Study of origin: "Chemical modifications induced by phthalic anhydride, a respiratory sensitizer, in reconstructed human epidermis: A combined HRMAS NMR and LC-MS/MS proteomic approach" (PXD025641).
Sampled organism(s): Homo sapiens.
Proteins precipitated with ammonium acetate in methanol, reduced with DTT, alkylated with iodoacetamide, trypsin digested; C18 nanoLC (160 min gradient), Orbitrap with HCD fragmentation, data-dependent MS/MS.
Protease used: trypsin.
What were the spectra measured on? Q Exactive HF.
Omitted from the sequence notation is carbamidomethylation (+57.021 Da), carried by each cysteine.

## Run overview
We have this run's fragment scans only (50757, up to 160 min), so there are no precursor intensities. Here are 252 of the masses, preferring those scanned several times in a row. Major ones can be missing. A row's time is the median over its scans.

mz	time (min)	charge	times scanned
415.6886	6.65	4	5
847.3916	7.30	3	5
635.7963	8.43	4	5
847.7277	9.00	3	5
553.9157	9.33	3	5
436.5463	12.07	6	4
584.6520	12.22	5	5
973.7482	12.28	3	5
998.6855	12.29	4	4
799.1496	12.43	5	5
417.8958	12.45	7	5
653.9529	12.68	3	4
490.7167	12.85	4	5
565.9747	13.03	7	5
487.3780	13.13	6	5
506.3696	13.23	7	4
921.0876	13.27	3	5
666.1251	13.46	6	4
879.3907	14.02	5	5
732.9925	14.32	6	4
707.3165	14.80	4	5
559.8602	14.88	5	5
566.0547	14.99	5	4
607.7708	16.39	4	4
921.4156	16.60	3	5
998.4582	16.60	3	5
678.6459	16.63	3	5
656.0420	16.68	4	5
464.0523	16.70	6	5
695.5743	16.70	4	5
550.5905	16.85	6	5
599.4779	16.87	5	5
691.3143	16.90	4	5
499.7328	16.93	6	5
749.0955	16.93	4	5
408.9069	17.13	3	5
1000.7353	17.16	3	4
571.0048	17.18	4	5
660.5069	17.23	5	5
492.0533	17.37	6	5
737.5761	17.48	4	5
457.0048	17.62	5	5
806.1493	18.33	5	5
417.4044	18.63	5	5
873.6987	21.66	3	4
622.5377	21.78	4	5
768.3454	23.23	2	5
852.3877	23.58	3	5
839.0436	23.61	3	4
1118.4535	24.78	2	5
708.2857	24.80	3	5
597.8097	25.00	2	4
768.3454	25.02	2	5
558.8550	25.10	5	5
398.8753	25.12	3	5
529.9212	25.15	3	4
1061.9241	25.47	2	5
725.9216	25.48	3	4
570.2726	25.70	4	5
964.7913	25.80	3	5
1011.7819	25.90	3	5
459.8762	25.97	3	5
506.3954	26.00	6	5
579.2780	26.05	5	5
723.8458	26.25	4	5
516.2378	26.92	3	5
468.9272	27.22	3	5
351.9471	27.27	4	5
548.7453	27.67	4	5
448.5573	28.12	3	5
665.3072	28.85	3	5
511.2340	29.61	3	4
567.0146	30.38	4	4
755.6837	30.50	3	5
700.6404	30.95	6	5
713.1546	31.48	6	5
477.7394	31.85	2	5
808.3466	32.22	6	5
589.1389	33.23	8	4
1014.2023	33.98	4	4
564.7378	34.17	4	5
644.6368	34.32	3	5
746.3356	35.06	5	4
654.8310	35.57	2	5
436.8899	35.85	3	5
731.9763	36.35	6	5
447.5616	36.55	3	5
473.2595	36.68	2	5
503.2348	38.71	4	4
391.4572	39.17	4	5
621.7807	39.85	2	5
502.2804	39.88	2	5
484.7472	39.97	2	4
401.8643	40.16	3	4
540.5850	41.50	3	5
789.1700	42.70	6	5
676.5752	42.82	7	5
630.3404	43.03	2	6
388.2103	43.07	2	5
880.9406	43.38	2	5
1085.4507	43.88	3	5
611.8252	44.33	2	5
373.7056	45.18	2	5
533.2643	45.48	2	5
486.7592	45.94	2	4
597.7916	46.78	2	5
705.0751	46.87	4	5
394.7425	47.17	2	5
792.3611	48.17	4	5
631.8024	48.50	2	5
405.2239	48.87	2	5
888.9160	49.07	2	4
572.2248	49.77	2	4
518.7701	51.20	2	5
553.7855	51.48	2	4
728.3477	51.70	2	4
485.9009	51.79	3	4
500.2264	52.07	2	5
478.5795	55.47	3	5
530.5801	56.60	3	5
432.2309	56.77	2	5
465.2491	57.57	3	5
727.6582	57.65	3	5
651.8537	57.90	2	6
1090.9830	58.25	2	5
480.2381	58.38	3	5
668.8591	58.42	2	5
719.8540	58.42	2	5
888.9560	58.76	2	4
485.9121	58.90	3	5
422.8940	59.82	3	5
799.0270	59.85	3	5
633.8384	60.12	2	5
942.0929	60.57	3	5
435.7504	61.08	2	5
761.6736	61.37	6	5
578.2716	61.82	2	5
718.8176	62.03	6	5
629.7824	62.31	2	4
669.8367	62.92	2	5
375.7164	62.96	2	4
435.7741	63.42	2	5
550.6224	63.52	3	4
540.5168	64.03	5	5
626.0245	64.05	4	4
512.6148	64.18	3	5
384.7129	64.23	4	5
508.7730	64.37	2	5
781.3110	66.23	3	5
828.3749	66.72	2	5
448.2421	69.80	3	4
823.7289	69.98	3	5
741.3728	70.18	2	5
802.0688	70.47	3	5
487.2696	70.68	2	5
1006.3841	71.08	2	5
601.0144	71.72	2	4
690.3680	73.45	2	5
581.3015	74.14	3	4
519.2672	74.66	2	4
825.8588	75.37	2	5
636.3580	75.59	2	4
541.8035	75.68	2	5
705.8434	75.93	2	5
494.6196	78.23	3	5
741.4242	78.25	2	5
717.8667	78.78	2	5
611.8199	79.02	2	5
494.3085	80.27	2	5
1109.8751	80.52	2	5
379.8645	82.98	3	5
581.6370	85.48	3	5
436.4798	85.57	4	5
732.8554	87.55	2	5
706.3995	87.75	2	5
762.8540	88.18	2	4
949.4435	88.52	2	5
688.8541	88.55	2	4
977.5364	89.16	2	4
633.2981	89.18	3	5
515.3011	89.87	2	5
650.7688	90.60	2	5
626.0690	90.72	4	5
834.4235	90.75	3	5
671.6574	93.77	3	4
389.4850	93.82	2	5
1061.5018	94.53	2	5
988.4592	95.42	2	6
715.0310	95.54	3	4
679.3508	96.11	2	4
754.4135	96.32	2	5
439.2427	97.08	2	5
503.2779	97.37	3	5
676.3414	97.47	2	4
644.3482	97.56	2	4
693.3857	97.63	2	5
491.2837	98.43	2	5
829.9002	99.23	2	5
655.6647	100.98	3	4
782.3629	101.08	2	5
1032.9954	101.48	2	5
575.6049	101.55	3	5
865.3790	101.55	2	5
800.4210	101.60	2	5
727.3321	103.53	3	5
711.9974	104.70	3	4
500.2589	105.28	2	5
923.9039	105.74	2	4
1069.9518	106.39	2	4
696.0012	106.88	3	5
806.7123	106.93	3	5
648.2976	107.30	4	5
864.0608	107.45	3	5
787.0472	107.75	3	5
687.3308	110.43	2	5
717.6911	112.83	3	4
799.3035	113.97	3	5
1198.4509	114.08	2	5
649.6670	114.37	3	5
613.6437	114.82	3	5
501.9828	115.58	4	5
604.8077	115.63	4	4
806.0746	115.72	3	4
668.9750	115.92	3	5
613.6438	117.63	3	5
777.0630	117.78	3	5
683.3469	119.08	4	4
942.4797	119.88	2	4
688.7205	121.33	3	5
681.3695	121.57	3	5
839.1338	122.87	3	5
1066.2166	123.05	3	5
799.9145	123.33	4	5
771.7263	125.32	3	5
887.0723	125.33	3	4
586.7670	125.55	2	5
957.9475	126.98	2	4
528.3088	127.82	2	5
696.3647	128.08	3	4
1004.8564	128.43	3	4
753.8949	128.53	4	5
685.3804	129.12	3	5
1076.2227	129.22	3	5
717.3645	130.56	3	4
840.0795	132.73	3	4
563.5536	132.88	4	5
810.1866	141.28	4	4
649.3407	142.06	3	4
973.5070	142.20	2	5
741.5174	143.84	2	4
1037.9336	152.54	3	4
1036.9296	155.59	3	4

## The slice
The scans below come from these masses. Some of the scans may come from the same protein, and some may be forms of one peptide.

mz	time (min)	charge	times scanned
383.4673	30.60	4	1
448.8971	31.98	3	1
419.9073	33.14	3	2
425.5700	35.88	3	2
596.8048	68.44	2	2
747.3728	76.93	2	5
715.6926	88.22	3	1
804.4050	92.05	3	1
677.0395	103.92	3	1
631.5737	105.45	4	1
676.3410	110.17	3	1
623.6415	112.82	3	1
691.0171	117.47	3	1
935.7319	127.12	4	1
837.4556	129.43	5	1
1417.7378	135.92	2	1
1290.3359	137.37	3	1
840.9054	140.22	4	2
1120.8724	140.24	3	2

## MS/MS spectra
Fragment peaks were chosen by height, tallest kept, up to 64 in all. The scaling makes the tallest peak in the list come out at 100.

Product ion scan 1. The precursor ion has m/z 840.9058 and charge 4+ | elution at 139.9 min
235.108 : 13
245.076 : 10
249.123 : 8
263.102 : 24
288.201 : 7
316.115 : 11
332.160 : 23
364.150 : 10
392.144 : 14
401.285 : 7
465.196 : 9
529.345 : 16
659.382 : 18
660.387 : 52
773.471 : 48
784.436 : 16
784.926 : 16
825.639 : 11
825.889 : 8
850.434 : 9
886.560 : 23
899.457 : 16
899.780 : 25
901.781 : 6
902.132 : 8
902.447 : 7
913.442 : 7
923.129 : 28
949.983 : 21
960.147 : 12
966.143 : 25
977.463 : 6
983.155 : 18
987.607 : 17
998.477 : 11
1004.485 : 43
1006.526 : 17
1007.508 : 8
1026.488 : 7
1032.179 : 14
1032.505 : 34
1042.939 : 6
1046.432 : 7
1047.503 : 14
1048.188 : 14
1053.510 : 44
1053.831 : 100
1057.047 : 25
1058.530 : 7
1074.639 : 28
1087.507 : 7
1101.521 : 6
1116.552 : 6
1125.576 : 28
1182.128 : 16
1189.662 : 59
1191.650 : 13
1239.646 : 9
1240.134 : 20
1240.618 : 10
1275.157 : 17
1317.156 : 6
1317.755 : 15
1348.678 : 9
Call: TTFDEAM[Oxidation]ADLHTLSEDSYKDSTLIMQLLR
Estimated confidence: 99%
Peak identities: 1189.66: y10, 660.39: y5, 773.47: y6, 1053.51: y27^3, 1004.49: y26^3, 1074.64: y9, 1125.58: y19^2, 923.13: y24^3, 1057.05: y18^2, 966.14: y25^3, 263.10: int FD, 886.56: y7, 332.16: b3-H2O, 949.98: y16^2, 659.38: y11^2, 987.61: y8, 1275.16: y22^2, 1006.53: y17^2, 1182.13: y20^2, 529.35: y4, 784.44: y13^2, 899.46: y23^3, 1317.76: y11, 392.14: int FDE, 235.11: int FD-CO, 316.12: int DEA, 245.08: int DE, 364.15: int TFD, 1239.65: y21^2, 1348.68: y23^2, 850.43: y22^3, 465.20: b4, 249.12: int TF, 401.29: y3, 288.20: y2

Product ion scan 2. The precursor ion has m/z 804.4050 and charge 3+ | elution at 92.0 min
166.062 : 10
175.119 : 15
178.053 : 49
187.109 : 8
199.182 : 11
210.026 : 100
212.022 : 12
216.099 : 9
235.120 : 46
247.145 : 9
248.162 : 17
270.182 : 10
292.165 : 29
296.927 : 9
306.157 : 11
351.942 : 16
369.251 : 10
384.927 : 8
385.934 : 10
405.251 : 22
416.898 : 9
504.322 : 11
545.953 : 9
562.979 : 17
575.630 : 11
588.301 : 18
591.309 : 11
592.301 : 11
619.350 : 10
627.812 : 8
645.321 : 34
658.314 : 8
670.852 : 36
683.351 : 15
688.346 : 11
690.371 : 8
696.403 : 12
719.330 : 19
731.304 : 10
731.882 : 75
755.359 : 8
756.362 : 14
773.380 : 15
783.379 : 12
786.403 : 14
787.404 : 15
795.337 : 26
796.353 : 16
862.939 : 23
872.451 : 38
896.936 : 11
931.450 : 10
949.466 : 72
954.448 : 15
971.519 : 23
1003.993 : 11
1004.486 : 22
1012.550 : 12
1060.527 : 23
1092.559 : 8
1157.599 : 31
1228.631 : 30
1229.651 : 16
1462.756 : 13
Call: YKLVDNTDPHAWVVQGPGGETK
Estimated confidence: 99%
Peak identities: 731.88: y14^2, 949.47: b8, 235.12: int PH, 872.45: y9, 645.32: y7, 1157.60: y11, 1228.63: y12, 292.17: b2, 1060.53: y20^2, 971.52: y10, 405.25: b3, 588.30: y6, 248.16: y2, 954.45: y18^2, 773.38: y8, 683.35: y13^2, 756.36: y8-NH3, 1462.76: y14, 504.32: b4, 591.31: int PHAWV, 306.16: int PHA, 1003.99: y19^2, 592.30: b10^2, 896.94: y17^2, 619.35: b5, 931.45: b8-H2O, 216.10: int NT, 690.37: int PHAWVV, 627.81: b11^2

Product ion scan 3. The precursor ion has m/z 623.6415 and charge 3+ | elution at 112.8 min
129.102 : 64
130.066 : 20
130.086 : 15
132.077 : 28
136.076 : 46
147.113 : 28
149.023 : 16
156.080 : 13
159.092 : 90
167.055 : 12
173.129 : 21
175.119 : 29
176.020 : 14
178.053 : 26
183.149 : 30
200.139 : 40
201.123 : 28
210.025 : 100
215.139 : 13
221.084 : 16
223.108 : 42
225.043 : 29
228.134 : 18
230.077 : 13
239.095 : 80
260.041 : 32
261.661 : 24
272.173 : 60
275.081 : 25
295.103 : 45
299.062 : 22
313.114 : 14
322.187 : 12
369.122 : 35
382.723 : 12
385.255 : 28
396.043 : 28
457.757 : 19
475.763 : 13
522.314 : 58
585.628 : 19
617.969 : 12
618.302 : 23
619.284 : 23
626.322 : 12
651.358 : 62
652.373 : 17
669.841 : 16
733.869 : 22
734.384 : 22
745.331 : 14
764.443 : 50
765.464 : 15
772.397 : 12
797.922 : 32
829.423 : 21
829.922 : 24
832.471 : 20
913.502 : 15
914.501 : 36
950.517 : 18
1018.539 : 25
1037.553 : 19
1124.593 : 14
Call: NCKDNLSSWLEHLPR
Estimated confidence: 99%
Peak identities: 159.09: immonium W, 651.36: y5, 272.17: y2, 522.31: y4, 764.44: y6, 797.92: y13^2, 175.12: y1, 385.26: y3, 275.08: b2, 261.66: y4^2, 618.30: p-NH3^3 iso1, 733.87: y12^2, 585.63: y14^3, 1037.55: y8, 950.52: y7, 745.33: b6, 1124.59: y9, 475.76: y7^2, 617.97: p-NH3^3, 382.72: y6^2

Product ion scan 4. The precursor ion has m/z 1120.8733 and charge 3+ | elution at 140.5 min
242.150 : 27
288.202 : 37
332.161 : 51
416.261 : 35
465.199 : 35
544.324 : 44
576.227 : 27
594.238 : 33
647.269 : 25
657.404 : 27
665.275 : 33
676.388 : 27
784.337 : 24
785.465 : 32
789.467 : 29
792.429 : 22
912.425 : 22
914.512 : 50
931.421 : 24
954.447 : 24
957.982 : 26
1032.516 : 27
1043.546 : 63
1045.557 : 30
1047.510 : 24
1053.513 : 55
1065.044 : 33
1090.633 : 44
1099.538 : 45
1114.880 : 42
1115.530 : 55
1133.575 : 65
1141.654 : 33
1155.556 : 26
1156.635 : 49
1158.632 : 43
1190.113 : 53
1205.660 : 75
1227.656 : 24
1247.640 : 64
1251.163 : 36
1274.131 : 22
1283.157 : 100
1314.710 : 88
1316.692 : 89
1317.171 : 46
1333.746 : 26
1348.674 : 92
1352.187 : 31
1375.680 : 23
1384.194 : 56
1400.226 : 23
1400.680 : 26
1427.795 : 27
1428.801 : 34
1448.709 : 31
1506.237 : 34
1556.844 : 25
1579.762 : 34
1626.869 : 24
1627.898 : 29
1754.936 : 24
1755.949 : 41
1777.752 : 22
The same neutral mass as scan 1, in a different charge state. A modification may sit on another residue here, which would move the fragments between the two sites. Shared peaks include scan 1's b4, y2, y23^2 and y27^3.
Call: TTFDEAMADLHTLSEDSYKDSTLIM[Oxidation]QLLR
Estimated confidence: 99%
Peak identities: 1283.16: y22^2, 1348.67: y23^2, 1205.66: y10, 1133.58: y19^2, 1247.64: y21^2, 1384.19: y24^2, 1053.51: y27^3, 1190.11: y20^2, 332.16: b3-H2O, 1099.54: p-CH4SO^3, 1090.63: y9, 1114.88: p-H2O^3, 288.20: y2, 465.20: b4, 1506.24: y26^2, 1579.76: y27^2, 1065.04: y18^2, 1141.65: y10-CH4SO, 665.28: b6, 594.24: b5, 1352.19: y24-CH4SO^2, 1448.71: y25^2, 789.47: y6, 576.23: b5-H2O, 676.39: y5, 242.15: int QL, 1333.75: y11, 957.98: y16^2, 647.27: b6-H2O, 1375.68: y24-NH3^2, 792.43: y13^2, 1777.75: b16, 1274.13: y22-H2O^2

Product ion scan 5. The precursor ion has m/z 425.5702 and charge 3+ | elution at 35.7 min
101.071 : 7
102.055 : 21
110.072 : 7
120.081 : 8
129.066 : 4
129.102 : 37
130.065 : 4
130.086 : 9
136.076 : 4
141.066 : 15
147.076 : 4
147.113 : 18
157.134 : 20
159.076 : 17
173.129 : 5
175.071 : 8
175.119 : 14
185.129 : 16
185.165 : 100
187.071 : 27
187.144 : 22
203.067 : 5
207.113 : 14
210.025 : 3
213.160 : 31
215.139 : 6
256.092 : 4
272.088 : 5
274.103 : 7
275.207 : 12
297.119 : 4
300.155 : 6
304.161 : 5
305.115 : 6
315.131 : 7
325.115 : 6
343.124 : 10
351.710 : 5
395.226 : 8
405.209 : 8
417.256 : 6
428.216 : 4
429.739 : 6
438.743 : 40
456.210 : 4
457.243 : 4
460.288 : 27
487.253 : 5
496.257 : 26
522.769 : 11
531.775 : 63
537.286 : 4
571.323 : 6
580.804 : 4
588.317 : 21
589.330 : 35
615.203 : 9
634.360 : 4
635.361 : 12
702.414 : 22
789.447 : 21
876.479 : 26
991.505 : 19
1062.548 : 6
Call: VLADSSLEGQKK
Estimated confidence: 99%
Peak identities: 185.17: a2, 531.78: y10^2, 438.74: y8^2, 129.10: y1-H2O, 589.33: y5, 213.16: b2, 460.29: y4, 187.07: int AD, 876.48: y8, 496.26: y9^2, 702.41: y6, 588.32: y11^2, 102.06: immonium E, 789.45: y7, 157.13: int LA-CO, 991.51: y9, 147.11: y1, 159.08: int AD-CO, 185.13: int LA, 275.21: y2, 522.77: y10-H2O^2, 130.09: y1-NH3, 175.07: int SS, 395.23: y7^2, 101.07: immonium Q, 315.13: int EGQ, 274.10: int ADS, 571.32: y5-H2O, 300.16: int LAD, 1062.55: y10, 429.74: y8-H2O^2, 351.71: y6^2, 487.25: y9-H2O^2, 203.07: int DS, 256.09: int ADS-H2O, 297.12: int EGQ-H2O, 428.22: int LEGQ, 147.08: int SS-CO

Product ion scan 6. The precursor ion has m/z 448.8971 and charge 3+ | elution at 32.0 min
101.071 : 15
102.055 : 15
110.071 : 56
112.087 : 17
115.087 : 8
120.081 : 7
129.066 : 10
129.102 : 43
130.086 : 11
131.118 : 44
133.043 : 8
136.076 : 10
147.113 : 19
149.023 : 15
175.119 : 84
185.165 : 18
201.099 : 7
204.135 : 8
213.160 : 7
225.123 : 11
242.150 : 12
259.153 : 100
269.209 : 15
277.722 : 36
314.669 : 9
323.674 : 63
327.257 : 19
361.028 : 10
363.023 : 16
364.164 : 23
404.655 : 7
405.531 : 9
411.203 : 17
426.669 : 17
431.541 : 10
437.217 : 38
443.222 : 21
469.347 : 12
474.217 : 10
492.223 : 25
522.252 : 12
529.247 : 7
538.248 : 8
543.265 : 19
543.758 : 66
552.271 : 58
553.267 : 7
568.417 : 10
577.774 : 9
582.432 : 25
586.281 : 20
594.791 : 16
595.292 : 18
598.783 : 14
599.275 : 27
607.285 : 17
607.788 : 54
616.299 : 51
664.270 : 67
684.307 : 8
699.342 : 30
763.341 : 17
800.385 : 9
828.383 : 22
Call: LQGERDEWRR
Estimated confidence: 99%
Peak identities: 259.15: y3^2, 175.12: y1, 543.76: y8-NH3^2, 323.67: y4^2, 552.27: y8^2, 607.79: y9-NH3^2, 616.30: y9^2, 699.34: b6, 828.38: b7, 443.22: p-NH3^3, 543.27: y8-H2O^2, 411.20: y9^3, 112.09: immonium R-NH3, 102.06: immonium E, 101.07: immonium Q, 242.15: b2, 225.12: b2-NH3, 800.39: a7, 314.67: y4-H2O^2

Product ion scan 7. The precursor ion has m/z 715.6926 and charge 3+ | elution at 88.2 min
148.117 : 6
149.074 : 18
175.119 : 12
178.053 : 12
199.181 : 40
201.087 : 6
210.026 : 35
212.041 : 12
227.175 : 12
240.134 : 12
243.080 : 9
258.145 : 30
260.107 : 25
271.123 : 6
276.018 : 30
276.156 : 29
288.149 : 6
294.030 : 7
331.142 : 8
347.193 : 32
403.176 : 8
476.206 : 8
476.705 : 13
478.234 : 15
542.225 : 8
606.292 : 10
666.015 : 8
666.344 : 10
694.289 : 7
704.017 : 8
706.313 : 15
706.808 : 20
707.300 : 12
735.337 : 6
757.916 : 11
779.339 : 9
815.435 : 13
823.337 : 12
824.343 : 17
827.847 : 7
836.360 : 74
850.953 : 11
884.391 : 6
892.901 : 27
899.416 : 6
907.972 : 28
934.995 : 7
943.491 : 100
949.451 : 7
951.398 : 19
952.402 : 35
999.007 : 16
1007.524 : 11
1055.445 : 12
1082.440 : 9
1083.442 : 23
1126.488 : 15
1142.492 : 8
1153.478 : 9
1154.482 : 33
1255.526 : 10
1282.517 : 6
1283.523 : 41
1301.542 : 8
Call: MQANADQVERDILETQKR
Estimated confidence: 90%
Peak identities: 943.49: y16^2, 907.97: y15^2, 260.11: b2, 999.01: y17-NH3^2, 1126.49: b10-NH3, 815.44: y13^2, 175.12: y1, 1007.52: y17^2, 850.95: y14^2, 757.92: y12^2, 243.08: b2-NH3, 331.14: b3

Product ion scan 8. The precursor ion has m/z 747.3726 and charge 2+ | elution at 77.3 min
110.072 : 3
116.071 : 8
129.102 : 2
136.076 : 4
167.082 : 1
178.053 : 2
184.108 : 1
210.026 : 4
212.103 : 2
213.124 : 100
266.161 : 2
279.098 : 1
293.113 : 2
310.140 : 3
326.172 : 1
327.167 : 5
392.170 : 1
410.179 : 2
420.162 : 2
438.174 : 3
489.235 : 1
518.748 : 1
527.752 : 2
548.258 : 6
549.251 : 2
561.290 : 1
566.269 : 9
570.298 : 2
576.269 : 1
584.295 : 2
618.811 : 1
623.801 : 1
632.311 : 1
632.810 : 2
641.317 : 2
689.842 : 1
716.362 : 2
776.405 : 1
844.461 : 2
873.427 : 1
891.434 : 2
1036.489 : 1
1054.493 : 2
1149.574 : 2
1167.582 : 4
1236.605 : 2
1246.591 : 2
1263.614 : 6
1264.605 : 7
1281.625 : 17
Call: unidentified

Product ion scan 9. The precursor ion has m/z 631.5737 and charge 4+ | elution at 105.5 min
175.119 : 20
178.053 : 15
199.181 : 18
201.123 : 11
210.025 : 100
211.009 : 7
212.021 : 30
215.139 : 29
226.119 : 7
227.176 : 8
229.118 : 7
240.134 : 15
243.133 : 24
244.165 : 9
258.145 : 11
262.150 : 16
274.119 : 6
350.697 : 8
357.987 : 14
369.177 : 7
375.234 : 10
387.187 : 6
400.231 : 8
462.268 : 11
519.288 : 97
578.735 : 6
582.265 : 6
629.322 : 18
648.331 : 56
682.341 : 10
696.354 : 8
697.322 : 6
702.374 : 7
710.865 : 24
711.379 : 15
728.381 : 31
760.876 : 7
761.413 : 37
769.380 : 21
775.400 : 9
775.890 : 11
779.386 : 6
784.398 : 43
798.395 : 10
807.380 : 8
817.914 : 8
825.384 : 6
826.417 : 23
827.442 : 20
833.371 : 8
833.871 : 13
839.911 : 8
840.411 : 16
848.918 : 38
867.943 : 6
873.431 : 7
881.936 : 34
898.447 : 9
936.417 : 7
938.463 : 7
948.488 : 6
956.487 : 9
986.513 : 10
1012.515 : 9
Call: LEEKEVVEFYRDPQLEGSLSR
Estimated confidence: 99%
Peak identities: 519.29: y5, 648.33: y6, 784.40: y13^2, 848.92: y14^2, 761.41: y7, 881.94: b14^2, 728.38: b6, 215.14: a2, 243.13: b2, 710.87: y12^2, 769.38: b12^2, 175.12: y1, 827.44: b7, 629.32: b5, 262.15: y2, 840.41: y14-NH3^2, 240.13: int EK-H2O, 462.27: y4, 775.89: y13-NH3^2, 201.12: int SL, 258.15: int EK, 375.23: y3, 986.51: y9, 956.49: b8, 898.45: y15^2, 775.40: y13-H2O^2, 1012.52: y17^2, 839.91: y14-H2O^2, 817.91: b13^2, 229.12: int EV, 369.18: int EEK-H2O, 226.12: int PQ, 760.88: b12-NH3^2, 938.46: b15^2, 873.43: b14-NH3^2, 582.27: int FYRD, 387.19: int EEK

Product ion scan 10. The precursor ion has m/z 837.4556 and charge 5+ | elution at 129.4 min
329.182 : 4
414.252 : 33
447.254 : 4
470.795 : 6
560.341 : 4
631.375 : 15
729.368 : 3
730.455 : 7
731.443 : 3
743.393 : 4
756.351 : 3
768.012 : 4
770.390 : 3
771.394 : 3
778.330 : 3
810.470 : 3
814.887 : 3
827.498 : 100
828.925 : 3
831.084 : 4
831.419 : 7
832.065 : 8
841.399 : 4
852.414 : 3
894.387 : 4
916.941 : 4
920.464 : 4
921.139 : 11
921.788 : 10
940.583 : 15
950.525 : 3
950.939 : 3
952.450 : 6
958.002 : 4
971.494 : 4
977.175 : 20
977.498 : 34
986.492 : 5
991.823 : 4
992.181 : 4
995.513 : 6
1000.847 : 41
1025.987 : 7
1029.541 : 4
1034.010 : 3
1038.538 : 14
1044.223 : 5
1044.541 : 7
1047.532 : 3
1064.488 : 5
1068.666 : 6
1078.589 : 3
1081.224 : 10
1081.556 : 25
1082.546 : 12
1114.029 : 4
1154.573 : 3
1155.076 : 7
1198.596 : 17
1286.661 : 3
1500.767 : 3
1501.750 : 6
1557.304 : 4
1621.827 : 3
Call: LQSLGTEKETAQKECEAFLSTRPVGPAALQLPVALNSVK with an M+2 precursor
Estimated confidence: 85%
Peak identities: 827.50: y8, 1000.85: b28^3, 414.25: y8^2, 1081.56: b30^3 iso1, 977.18: b27^3, 631.38: y6, 940.58: y9, 1038.54: b29^3, 1082.55: b19^2, 921.14: b25^3, 1081.22: b30^3, 730.46: y7, 1025.99: b18^2, 470.80: y9^2, 952.45: b17^2, 329.18: b3, 560.34: y5, 1557.30: b29^2, 447.25: y4, 916.94: b16^2, 729.37: b7, 1286.66: b12, 810.47: y8-NH3, 852.41: b15^2, 1500.77: b28^2

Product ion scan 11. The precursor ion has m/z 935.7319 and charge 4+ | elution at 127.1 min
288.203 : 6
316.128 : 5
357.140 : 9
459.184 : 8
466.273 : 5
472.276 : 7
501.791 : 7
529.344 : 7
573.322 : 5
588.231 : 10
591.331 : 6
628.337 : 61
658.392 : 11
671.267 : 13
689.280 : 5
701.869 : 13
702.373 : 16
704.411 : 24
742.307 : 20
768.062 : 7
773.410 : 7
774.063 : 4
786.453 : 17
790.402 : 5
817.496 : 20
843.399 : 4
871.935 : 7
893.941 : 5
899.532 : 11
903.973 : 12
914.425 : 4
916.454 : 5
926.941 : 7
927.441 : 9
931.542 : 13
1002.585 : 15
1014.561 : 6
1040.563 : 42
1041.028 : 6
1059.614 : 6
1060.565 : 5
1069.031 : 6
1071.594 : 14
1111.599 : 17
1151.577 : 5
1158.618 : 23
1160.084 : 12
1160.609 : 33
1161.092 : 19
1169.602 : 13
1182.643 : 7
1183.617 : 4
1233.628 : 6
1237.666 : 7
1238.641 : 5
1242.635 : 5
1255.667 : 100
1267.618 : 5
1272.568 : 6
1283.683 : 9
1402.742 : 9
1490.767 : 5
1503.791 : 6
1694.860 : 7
Call: RVYATILNAGTNTDGFKEQGVTFPSGDIQEQLIR with an M+1 precursor
Estimated confidence: 75%
Other contenders: RVYATILNAGTNTDGFKEQ[Deamidated]GVTFPSGDIQEQLIR - 15%
Peak identities for the first candidate: 1255.67: y11, 628.34: y11^2, 704.41: b6, 1158.62: y10, 817.50: b7, 786.45: y6, 702.37: y12^2 iso1, 1002.59: b9, 1071.59: y9, 931.54: b8, 701.87: y12^2, 1160.08: b22-H2O^2, 658.39: y5, 899.53: y7, 1402.74: y12, 357.14: int PSGD, 501.79: b9^2, 1237.67: y11-H2O, 1694.86: b16, 529.34: y4, 1503.79: y13, 1069.03: b20^2, 1014.56: y8, 591.33: b5, 1059.61: b10, 1233.63: b23-H2O^2, 288.20: y2, 1242.64: b23^2, 573.32: b5-H2O, 1490.77: b14, 466.27: b8^2, 1238.64: y11-NH3

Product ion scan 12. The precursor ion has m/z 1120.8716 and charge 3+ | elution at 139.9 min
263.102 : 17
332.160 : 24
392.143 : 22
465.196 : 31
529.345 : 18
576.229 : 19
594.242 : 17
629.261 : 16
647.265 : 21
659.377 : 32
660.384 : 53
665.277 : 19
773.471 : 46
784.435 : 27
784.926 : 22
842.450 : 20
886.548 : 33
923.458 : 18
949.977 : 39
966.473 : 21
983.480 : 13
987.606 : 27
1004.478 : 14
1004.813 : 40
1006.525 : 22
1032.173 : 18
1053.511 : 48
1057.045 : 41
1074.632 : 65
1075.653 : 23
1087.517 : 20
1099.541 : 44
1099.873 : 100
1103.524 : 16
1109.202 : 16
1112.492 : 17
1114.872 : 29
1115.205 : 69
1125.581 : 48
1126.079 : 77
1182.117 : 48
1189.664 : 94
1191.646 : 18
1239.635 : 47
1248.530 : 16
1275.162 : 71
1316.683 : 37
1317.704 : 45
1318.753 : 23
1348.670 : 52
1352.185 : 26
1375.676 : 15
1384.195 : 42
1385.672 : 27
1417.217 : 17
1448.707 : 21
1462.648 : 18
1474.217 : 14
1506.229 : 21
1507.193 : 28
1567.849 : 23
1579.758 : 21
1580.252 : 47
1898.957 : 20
The same neutral mass as scan 1, in a different charge state and at about the same time. The peaks in common include scan 1's y18^2, y19^2, y20^2, y21^2, y22^2, y23^2, y26^3 and y27^3.
Call: TTFDEAM[Oxidation]ADLHTLSEDSYKDSTLIMQLLR
Estimated confidence: 99%
Peak identities: 1099.87: p-CH4SO^3 iso1, 1189.66: y10, 1126.08: y19^2 iso1, 1275.16: y22^2, 1115.21: p-NH3^3, 1074.63: y9, 660.38: y5, 1348.67: y23^2, 1125.58: y19^2, 1053.51: y27^3, 1182.12: y20^2, 1580.25: y27^2 iso1, 1239.64: y21^2, 773.47: y6, 1099.54: p-CH4SO^3, 1384.20: y24^2, 1057.05: y18^2, 1004.81: y26^3 iso1, 949.98: y16^2, 886.55: y7, 659.38: y11^2, 465.20: b4, 1114.87: p-H2O^3, 987.61: y8, 784.44: y13^2, 1352.19: y24-CH4SO^2, 332.16: b3-H2O, 1567.85: y13, 1006.53: y17^2, 392.14: int FDE, 1579.76: y27^2, 1448.71: y25^2, 647.27: b6-H2O, 1506.23: y26^2, 1898.96: y16, 665.28: b6, 576.23: b5-H2O, 1462.65: b13, 529.35: y4, 594.24: b5, 263.10: int FD, 1248.53: b11, 1375.68: y24-NH3^2, 1004.48: y26^3, 1474.22: y26-CH4SO^2

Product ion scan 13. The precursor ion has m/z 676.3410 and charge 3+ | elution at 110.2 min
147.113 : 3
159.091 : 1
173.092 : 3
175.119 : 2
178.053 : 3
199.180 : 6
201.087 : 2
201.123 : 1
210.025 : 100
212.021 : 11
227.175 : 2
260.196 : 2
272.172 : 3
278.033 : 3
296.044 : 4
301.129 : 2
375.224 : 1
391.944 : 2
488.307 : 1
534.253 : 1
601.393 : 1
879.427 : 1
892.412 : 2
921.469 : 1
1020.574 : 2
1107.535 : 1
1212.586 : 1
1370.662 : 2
Call: IIDSAR[Deamidated]SAYQEAMDISKK
Estimated confidence: 35%
Peak identities: 199.18: a2, 147.11: y1, 1370.66: y12, 892.41: y16-NH3^2, 227.18: b2, 921.47: y8, 1212.59: y10

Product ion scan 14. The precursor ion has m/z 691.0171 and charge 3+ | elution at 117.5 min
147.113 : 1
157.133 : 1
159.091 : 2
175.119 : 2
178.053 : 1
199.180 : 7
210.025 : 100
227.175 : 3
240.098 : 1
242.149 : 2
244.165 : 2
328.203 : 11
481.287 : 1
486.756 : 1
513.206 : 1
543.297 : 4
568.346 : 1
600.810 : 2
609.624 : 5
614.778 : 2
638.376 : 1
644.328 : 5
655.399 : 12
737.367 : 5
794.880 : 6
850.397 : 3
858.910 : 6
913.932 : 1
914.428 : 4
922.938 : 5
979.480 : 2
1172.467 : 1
Call: ILQQDWSDLMADPAGVRR
Estimated confidence: 99%
Peak identities: 655.40: y6, 328.20: y6^2, 199.18: a2, 794.88: y14^2, 858.91: y15^2, 737.37: y13^2, 644.33: y12^2, 922.94: y16^2, 914.43: y16-NH3^2, 543.30: y10^2, 850.40: y15-NH3^2, 227.18: b2, 159.09: immonium W, 175.12: y1, 242.15: int LQ, 979.48: y17^2, 600.81: y11^2, 913.93: y16-H2O^2, 486.76: y9^2, 638.38: y6-NH3, 481.29: int PAGVR

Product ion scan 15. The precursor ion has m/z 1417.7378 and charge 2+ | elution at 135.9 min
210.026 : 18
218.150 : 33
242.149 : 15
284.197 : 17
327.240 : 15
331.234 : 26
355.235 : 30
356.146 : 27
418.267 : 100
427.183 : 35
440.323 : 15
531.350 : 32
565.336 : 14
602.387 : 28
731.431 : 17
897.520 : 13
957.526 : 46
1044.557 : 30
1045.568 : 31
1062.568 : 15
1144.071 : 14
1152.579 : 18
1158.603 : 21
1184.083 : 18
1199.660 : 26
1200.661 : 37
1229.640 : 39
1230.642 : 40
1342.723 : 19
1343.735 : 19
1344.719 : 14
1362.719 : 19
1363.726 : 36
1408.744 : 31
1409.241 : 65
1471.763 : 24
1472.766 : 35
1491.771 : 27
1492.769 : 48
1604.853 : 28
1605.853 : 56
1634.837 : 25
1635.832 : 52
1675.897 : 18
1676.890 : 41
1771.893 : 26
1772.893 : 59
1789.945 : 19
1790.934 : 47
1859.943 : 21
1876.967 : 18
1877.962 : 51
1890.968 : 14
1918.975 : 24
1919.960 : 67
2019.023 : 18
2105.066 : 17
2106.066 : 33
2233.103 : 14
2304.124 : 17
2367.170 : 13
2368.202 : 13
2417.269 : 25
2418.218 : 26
Call: LGLALNFSVFHYEIANSPEEAISLAK with an M+1 precursor
Estimated confidence: 50%
Other contenders: LGLALNFSVFHYEIAN[Deamidated]SPEEAISLAK - 5%
Peak identities for the first candidate: 418.27: y4, 1409.24: p-NH3^2 iso1, 1772.89: b16-NH3, 1605.85: b14 iso1, 1635.83: y15 iso1, 1877.96: b17 iso1, 1492.77: b13 iso1, 1790.93: b16 iso1, 957.53: y9, 1676.89: b15 iso1, 1230.64: y12 iso1, 1229.64: y12, 1200.66: b11 iso1, 1363.73: b12 iso1, 1472.77: y14 iso1, 427.18: int PEEA, 2106.07: y19 iso1, 218.15: y2, 531.35: y5, 1045.57: b10-NH3, 1408.74: p-NH3^2, 1044.56: y10, 355.24: b4, 602.39: y6, 1604.85: b14, 356.15: int PEE, 1491.77: b13, 1199.66: b11, 1771.89: y16, 331.23: y3, 1634.84: y15, 1918.98: y17, 1471.76: y14, 1859.94: b17-NH3, 1158.60: y11, 1343.74: y13 iso1, 1789.95: b16, 1342.72: y13, 1362.72: b12, 1675.90: b15, 1876.97: b17, 284.20: b3, 2105.07: y19, 731.43: y7, 242.15: int GLA, 327.24: a4, 1344.72: b12-H2O, 565.34: b6-NH3, 897.52: b9-H2O

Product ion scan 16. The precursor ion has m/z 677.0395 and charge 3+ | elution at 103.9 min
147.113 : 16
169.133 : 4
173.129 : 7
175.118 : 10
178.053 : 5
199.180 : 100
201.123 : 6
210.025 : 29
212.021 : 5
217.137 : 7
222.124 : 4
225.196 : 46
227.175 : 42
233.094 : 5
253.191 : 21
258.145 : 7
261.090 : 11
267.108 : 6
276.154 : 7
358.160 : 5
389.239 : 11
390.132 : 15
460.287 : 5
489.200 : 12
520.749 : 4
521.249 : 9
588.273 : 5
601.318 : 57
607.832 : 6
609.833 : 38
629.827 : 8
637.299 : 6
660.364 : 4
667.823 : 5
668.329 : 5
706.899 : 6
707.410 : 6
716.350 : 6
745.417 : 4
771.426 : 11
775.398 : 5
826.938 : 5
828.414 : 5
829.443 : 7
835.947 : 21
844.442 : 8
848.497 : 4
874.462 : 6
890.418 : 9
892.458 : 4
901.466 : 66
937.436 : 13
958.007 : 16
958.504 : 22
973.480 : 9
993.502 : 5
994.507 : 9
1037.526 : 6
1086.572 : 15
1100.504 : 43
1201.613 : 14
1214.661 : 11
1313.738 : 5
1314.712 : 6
Call: IIMEEVVKLEKDPDLEK with an M+1 precursor
Estimated confidence: 99%
Peak identities: 199.18: a2, 901.47: y15^2, 601.32: y5, 227.18: b2, 958.50: y16^2 iso1, 835.95: y14^2, 147.11: y1, 958.01: y16^2, 390.13: int MEE, 1086.57: y9, 489.20: int MEEV, 1214.66: y10, 389.24: y3, 771.43: y13^2, 261.09: int ME, 973.48: y8, 844.44: y7, 258.15: y2-H2O, 276.15: y2, 716.35: y6, 706.90: y12^2, 607.83: y10^2, 1313.74: y11, 358.16: int EEV, 233.09: int ME-CO, 826.94: y14-H2O^2, 892.46: y15-H2O^2

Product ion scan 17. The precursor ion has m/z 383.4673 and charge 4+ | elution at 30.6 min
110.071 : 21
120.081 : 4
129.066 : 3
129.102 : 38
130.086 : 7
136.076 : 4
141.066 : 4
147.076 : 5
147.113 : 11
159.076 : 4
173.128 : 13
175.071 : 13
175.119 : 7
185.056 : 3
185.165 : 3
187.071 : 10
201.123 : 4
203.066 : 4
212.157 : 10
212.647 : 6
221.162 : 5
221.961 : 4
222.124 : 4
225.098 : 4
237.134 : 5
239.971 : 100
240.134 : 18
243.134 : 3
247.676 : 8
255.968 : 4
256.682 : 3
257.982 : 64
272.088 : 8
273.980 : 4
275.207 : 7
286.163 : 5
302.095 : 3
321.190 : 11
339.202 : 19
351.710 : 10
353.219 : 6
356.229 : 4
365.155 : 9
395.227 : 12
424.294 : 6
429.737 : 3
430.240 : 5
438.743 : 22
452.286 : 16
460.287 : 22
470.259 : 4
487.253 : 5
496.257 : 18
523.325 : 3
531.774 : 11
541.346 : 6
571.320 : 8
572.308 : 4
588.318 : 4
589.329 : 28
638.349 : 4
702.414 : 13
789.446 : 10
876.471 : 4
Compared with scan 5, the neutral mass is about 256.15 Da heavier. Shared peaks include scan 5's y6^2, y7, y7^2, y8, y8^2, y9^2, y10^2 and y11^2.
Call: QKVLADSSLEGQKK
Estimated confidence: 99%
Peak identities: 129.10: y1-H2O, 589.33: y5, 438.74: y8^2, 460.29: y4, 339.20: b3-NH3, 240.13: b2-NH3, 496.26: y9^2, 452.29: b4-NH3, 702.41: y6, 395.23: y7^2, 147.11: y1, 531.77: y10^2, 351.71: y6^2, 789.45: y7, 571.32: y5-H2O, 130.09: y1-NH3, 275.21: y2, 487.25: y9-H2O^2, 286.16: y5-H2O^2, 588.32: y11^2, 638.35: b6-NH3, 356.23: b3, 876.47: y8, 572.31: y5-NH3, 523.33: b5-NH3, 429.74: y8-H2O^2

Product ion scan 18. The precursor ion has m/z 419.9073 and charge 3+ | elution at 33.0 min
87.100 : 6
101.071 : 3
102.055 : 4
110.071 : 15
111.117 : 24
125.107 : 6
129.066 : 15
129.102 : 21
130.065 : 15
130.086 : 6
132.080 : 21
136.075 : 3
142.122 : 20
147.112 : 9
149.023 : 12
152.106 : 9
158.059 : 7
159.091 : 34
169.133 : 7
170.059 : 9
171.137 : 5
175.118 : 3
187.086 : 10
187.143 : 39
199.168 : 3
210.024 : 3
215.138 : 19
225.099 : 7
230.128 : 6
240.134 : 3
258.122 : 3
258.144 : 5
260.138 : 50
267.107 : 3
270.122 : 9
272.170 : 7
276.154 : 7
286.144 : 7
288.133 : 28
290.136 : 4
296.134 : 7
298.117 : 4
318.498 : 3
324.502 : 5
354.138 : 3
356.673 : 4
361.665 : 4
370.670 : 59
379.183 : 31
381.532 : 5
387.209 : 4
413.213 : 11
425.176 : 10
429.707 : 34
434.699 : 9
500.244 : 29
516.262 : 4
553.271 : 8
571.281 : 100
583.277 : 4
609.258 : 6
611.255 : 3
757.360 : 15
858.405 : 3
Call: unassigned

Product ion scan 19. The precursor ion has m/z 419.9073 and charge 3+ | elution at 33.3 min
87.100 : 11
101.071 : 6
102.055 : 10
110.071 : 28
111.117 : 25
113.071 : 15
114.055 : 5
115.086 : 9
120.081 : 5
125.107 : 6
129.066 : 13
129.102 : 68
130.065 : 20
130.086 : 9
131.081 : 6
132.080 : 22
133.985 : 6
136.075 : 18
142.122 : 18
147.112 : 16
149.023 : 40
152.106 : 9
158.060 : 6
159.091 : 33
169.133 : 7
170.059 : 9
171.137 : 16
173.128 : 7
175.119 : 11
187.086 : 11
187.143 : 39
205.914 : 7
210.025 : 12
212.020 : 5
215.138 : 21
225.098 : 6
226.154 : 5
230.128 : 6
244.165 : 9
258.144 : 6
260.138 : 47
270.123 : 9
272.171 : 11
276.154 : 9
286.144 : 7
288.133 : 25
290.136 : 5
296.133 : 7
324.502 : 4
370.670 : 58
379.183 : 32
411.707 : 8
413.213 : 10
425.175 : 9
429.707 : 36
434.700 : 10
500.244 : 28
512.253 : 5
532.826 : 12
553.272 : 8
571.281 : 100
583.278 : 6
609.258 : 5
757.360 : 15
Call: TLEGKLKDPEK
Estimated confidence: 35%
Peak identities: 129.10: y1-H2O, 187.14: a2, 215.14: b2, 147.11: y1, 102.06: immonium E, 130.09: y1-NH3, 276.15: y2, 258.14: y2-H2O

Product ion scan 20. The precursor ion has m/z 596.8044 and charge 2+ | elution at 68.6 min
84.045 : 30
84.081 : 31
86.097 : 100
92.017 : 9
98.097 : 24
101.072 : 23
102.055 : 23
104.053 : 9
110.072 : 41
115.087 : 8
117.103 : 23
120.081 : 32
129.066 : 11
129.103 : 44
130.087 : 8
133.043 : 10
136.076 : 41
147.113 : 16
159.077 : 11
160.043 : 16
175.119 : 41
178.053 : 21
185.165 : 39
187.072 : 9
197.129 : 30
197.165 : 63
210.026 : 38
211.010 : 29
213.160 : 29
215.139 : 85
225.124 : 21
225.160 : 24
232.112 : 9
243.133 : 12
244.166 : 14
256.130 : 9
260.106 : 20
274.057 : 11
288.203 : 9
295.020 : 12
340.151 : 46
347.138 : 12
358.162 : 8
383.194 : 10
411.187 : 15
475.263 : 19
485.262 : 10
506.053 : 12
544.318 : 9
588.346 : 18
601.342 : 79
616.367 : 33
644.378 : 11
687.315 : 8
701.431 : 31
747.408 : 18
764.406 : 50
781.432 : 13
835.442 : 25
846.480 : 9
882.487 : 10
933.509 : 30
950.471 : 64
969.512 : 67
Call: EIDAYGQQLR
Estimated confidence: 99%
Peak identities: 86.10: immonium L/I, 215.14: a2, 601.34: y5, 950.47: y8, 764.41: y6, 340.15: b3-H2O, 136.08: immonium Y, 175.12: y1, 84.05: immonium E-H2O, 835.44: y7, 101.07: immonium Q, 102.06: a1, 225.12: b2-H2O, 411.19: b4-H2O, 243.13: b2, 288.20: y2, 544.32: y4, 358.16: b3

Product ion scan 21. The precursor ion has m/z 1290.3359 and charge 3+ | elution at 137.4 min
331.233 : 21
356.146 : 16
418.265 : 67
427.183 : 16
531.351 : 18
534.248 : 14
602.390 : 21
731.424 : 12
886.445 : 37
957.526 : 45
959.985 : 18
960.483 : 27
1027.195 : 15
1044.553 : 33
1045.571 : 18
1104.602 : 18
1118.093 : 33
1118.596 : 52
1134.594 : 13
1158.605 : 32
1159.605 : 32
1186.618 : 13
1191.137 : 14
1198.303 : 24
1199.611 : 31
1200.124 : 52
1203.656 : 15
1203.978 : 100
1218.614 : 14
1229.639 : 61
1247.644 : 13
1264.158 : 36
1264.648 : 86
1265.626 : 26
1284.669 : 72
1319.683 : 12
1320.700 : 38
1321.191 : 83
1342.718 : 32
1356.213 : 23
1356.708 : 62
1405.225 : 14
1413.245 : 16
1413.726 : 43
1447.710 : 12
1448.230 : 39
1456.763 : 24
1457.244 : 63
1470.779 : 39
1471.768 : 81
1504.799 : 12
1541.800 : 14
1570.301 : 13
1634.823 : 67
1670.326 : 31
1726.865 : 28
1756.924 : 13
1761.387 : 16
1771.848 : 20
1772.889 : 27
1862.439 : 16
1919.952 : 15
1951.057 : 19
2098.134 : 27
Call: EMPPTNPIRLGLALNFSVFHYEIANSPEEAISLAK
Estimated confidence: 90%
Peak identities: 1321.19: b23^2 iso1, 1471.77: y14, 1284.67: p-NH3^3, 1634.82: y15, 418.27: y4, 1356.71: b24^2 iso1, 1229.64: y12, 1118.60: b20^2 iso1, 957.53: y9, 1448.23: b26-NH3^2, 1320.70: b23^2, 886.45: y16^2, 1264.16: b22^2, 1118.09: b20^2, 1044.55: y10, 1159.61: y11 iso1, 1158.61: y11, 1342.72: y13, 1199.61: b21^2, 2098.13: b19, 960.48: y17^2 iso1, 1456.76: b26^2, 1356.21: b24^2, 331.23: y3, 602.39: y6, 1951.06: b18, 959.99: y17^2, 531.35: y5, 427.18: int PEEA, 356.15: int PEE, 1413.25: b25^2, 1761.39: b32-NH3^2, 731.42: y7, 1447.71: b26-H2O^2

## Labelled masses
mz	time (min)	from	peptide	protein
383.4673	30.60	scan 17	QKVLADSSLEGQKK	SERPINB12
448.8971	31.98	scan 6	LQGERDEWRR	EVPL
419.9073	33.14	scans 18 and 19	TLEGKLKDPEK (only a guess)	-
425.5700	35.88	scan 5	VLADSSLEGQKK	SERPINB12
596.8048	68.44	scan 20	EIDAYGQQLR	EVPL
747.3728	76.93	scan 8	unlabelled	-
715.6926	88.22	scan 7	MQANADQVERDILETQKR	EVPL
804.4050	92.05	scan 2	YKLVDNTDPHAWVVQGPGGETK	EVPL
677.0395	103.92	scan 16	IIMEEVVKLEKDPDLEK with an M+1 precursor	EVPL
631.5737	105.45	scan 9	LEEKEVVEFYRDPQLEGSLSR	EVPL
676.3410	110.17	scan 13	IIDSAR[Deamidated]SAYQEAMDISKK (only a guess)	SFN, if the peptide is right
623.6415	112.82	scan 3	NCKDNLSSWLEHLPR	EVPL
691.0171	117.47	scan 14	ILQQDWSDLMADPAGVRR	EVPL (or a close relative)
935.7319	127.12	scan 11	RVYATILNAGTNTDGFKEQGVTFPSGDIQEQLIR with an M+1 precursor (uncertain)	FASN
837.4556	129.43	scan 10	LQSLGTEKETAQKECEAFLSTRPVGPAALQLPVALNSVK with an M+2 precursor	EVPL
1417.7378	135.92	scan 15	LGLALNFSVFHYEIANSPEEAISLAK with an M+1 precursor (uncertain)	SFN, if the peptide is right
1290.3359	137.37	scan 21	EMPPTNPIRLGLALNFSVFHYEIANSPEEAISLAK	SFN
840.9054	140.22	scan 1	TTFDEAM[Oxidation]ADLHTLSEDSYKDSTLIMQLLR	SFN
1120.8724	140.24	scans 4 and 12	TTFDEAM[Oxidation]ADLHTLSEDSYKDSTLIMQLLR	SFN

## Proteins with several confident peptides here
- Scans 1, 4, 12 and 21: 2 peptides of 14-3-3 protein sigma (SFN, P31947). These scans cover residues 161-224 of its 248 residues. Scans 13 and 15 may belong here too.
- Scans 2, 3, 6, 7, 9, 10, 14, 16 and 20: 9 peptides of Envoplakin (EVPL, Q92817). These scans cover residues 46-63, 188-197, 249-266, 437-458, 576-614, 757-771, 954-974, 1294-1303 and 1460-1476 of its 2033 residues. 1 of the peptides could also come from a close relative.
- Scans 5 and 17: 2 peptides of Isoform 2 of Serpin B12 (SERPINB12, Q96P63-2). These scans cover residues 80-93 of its 425 residues.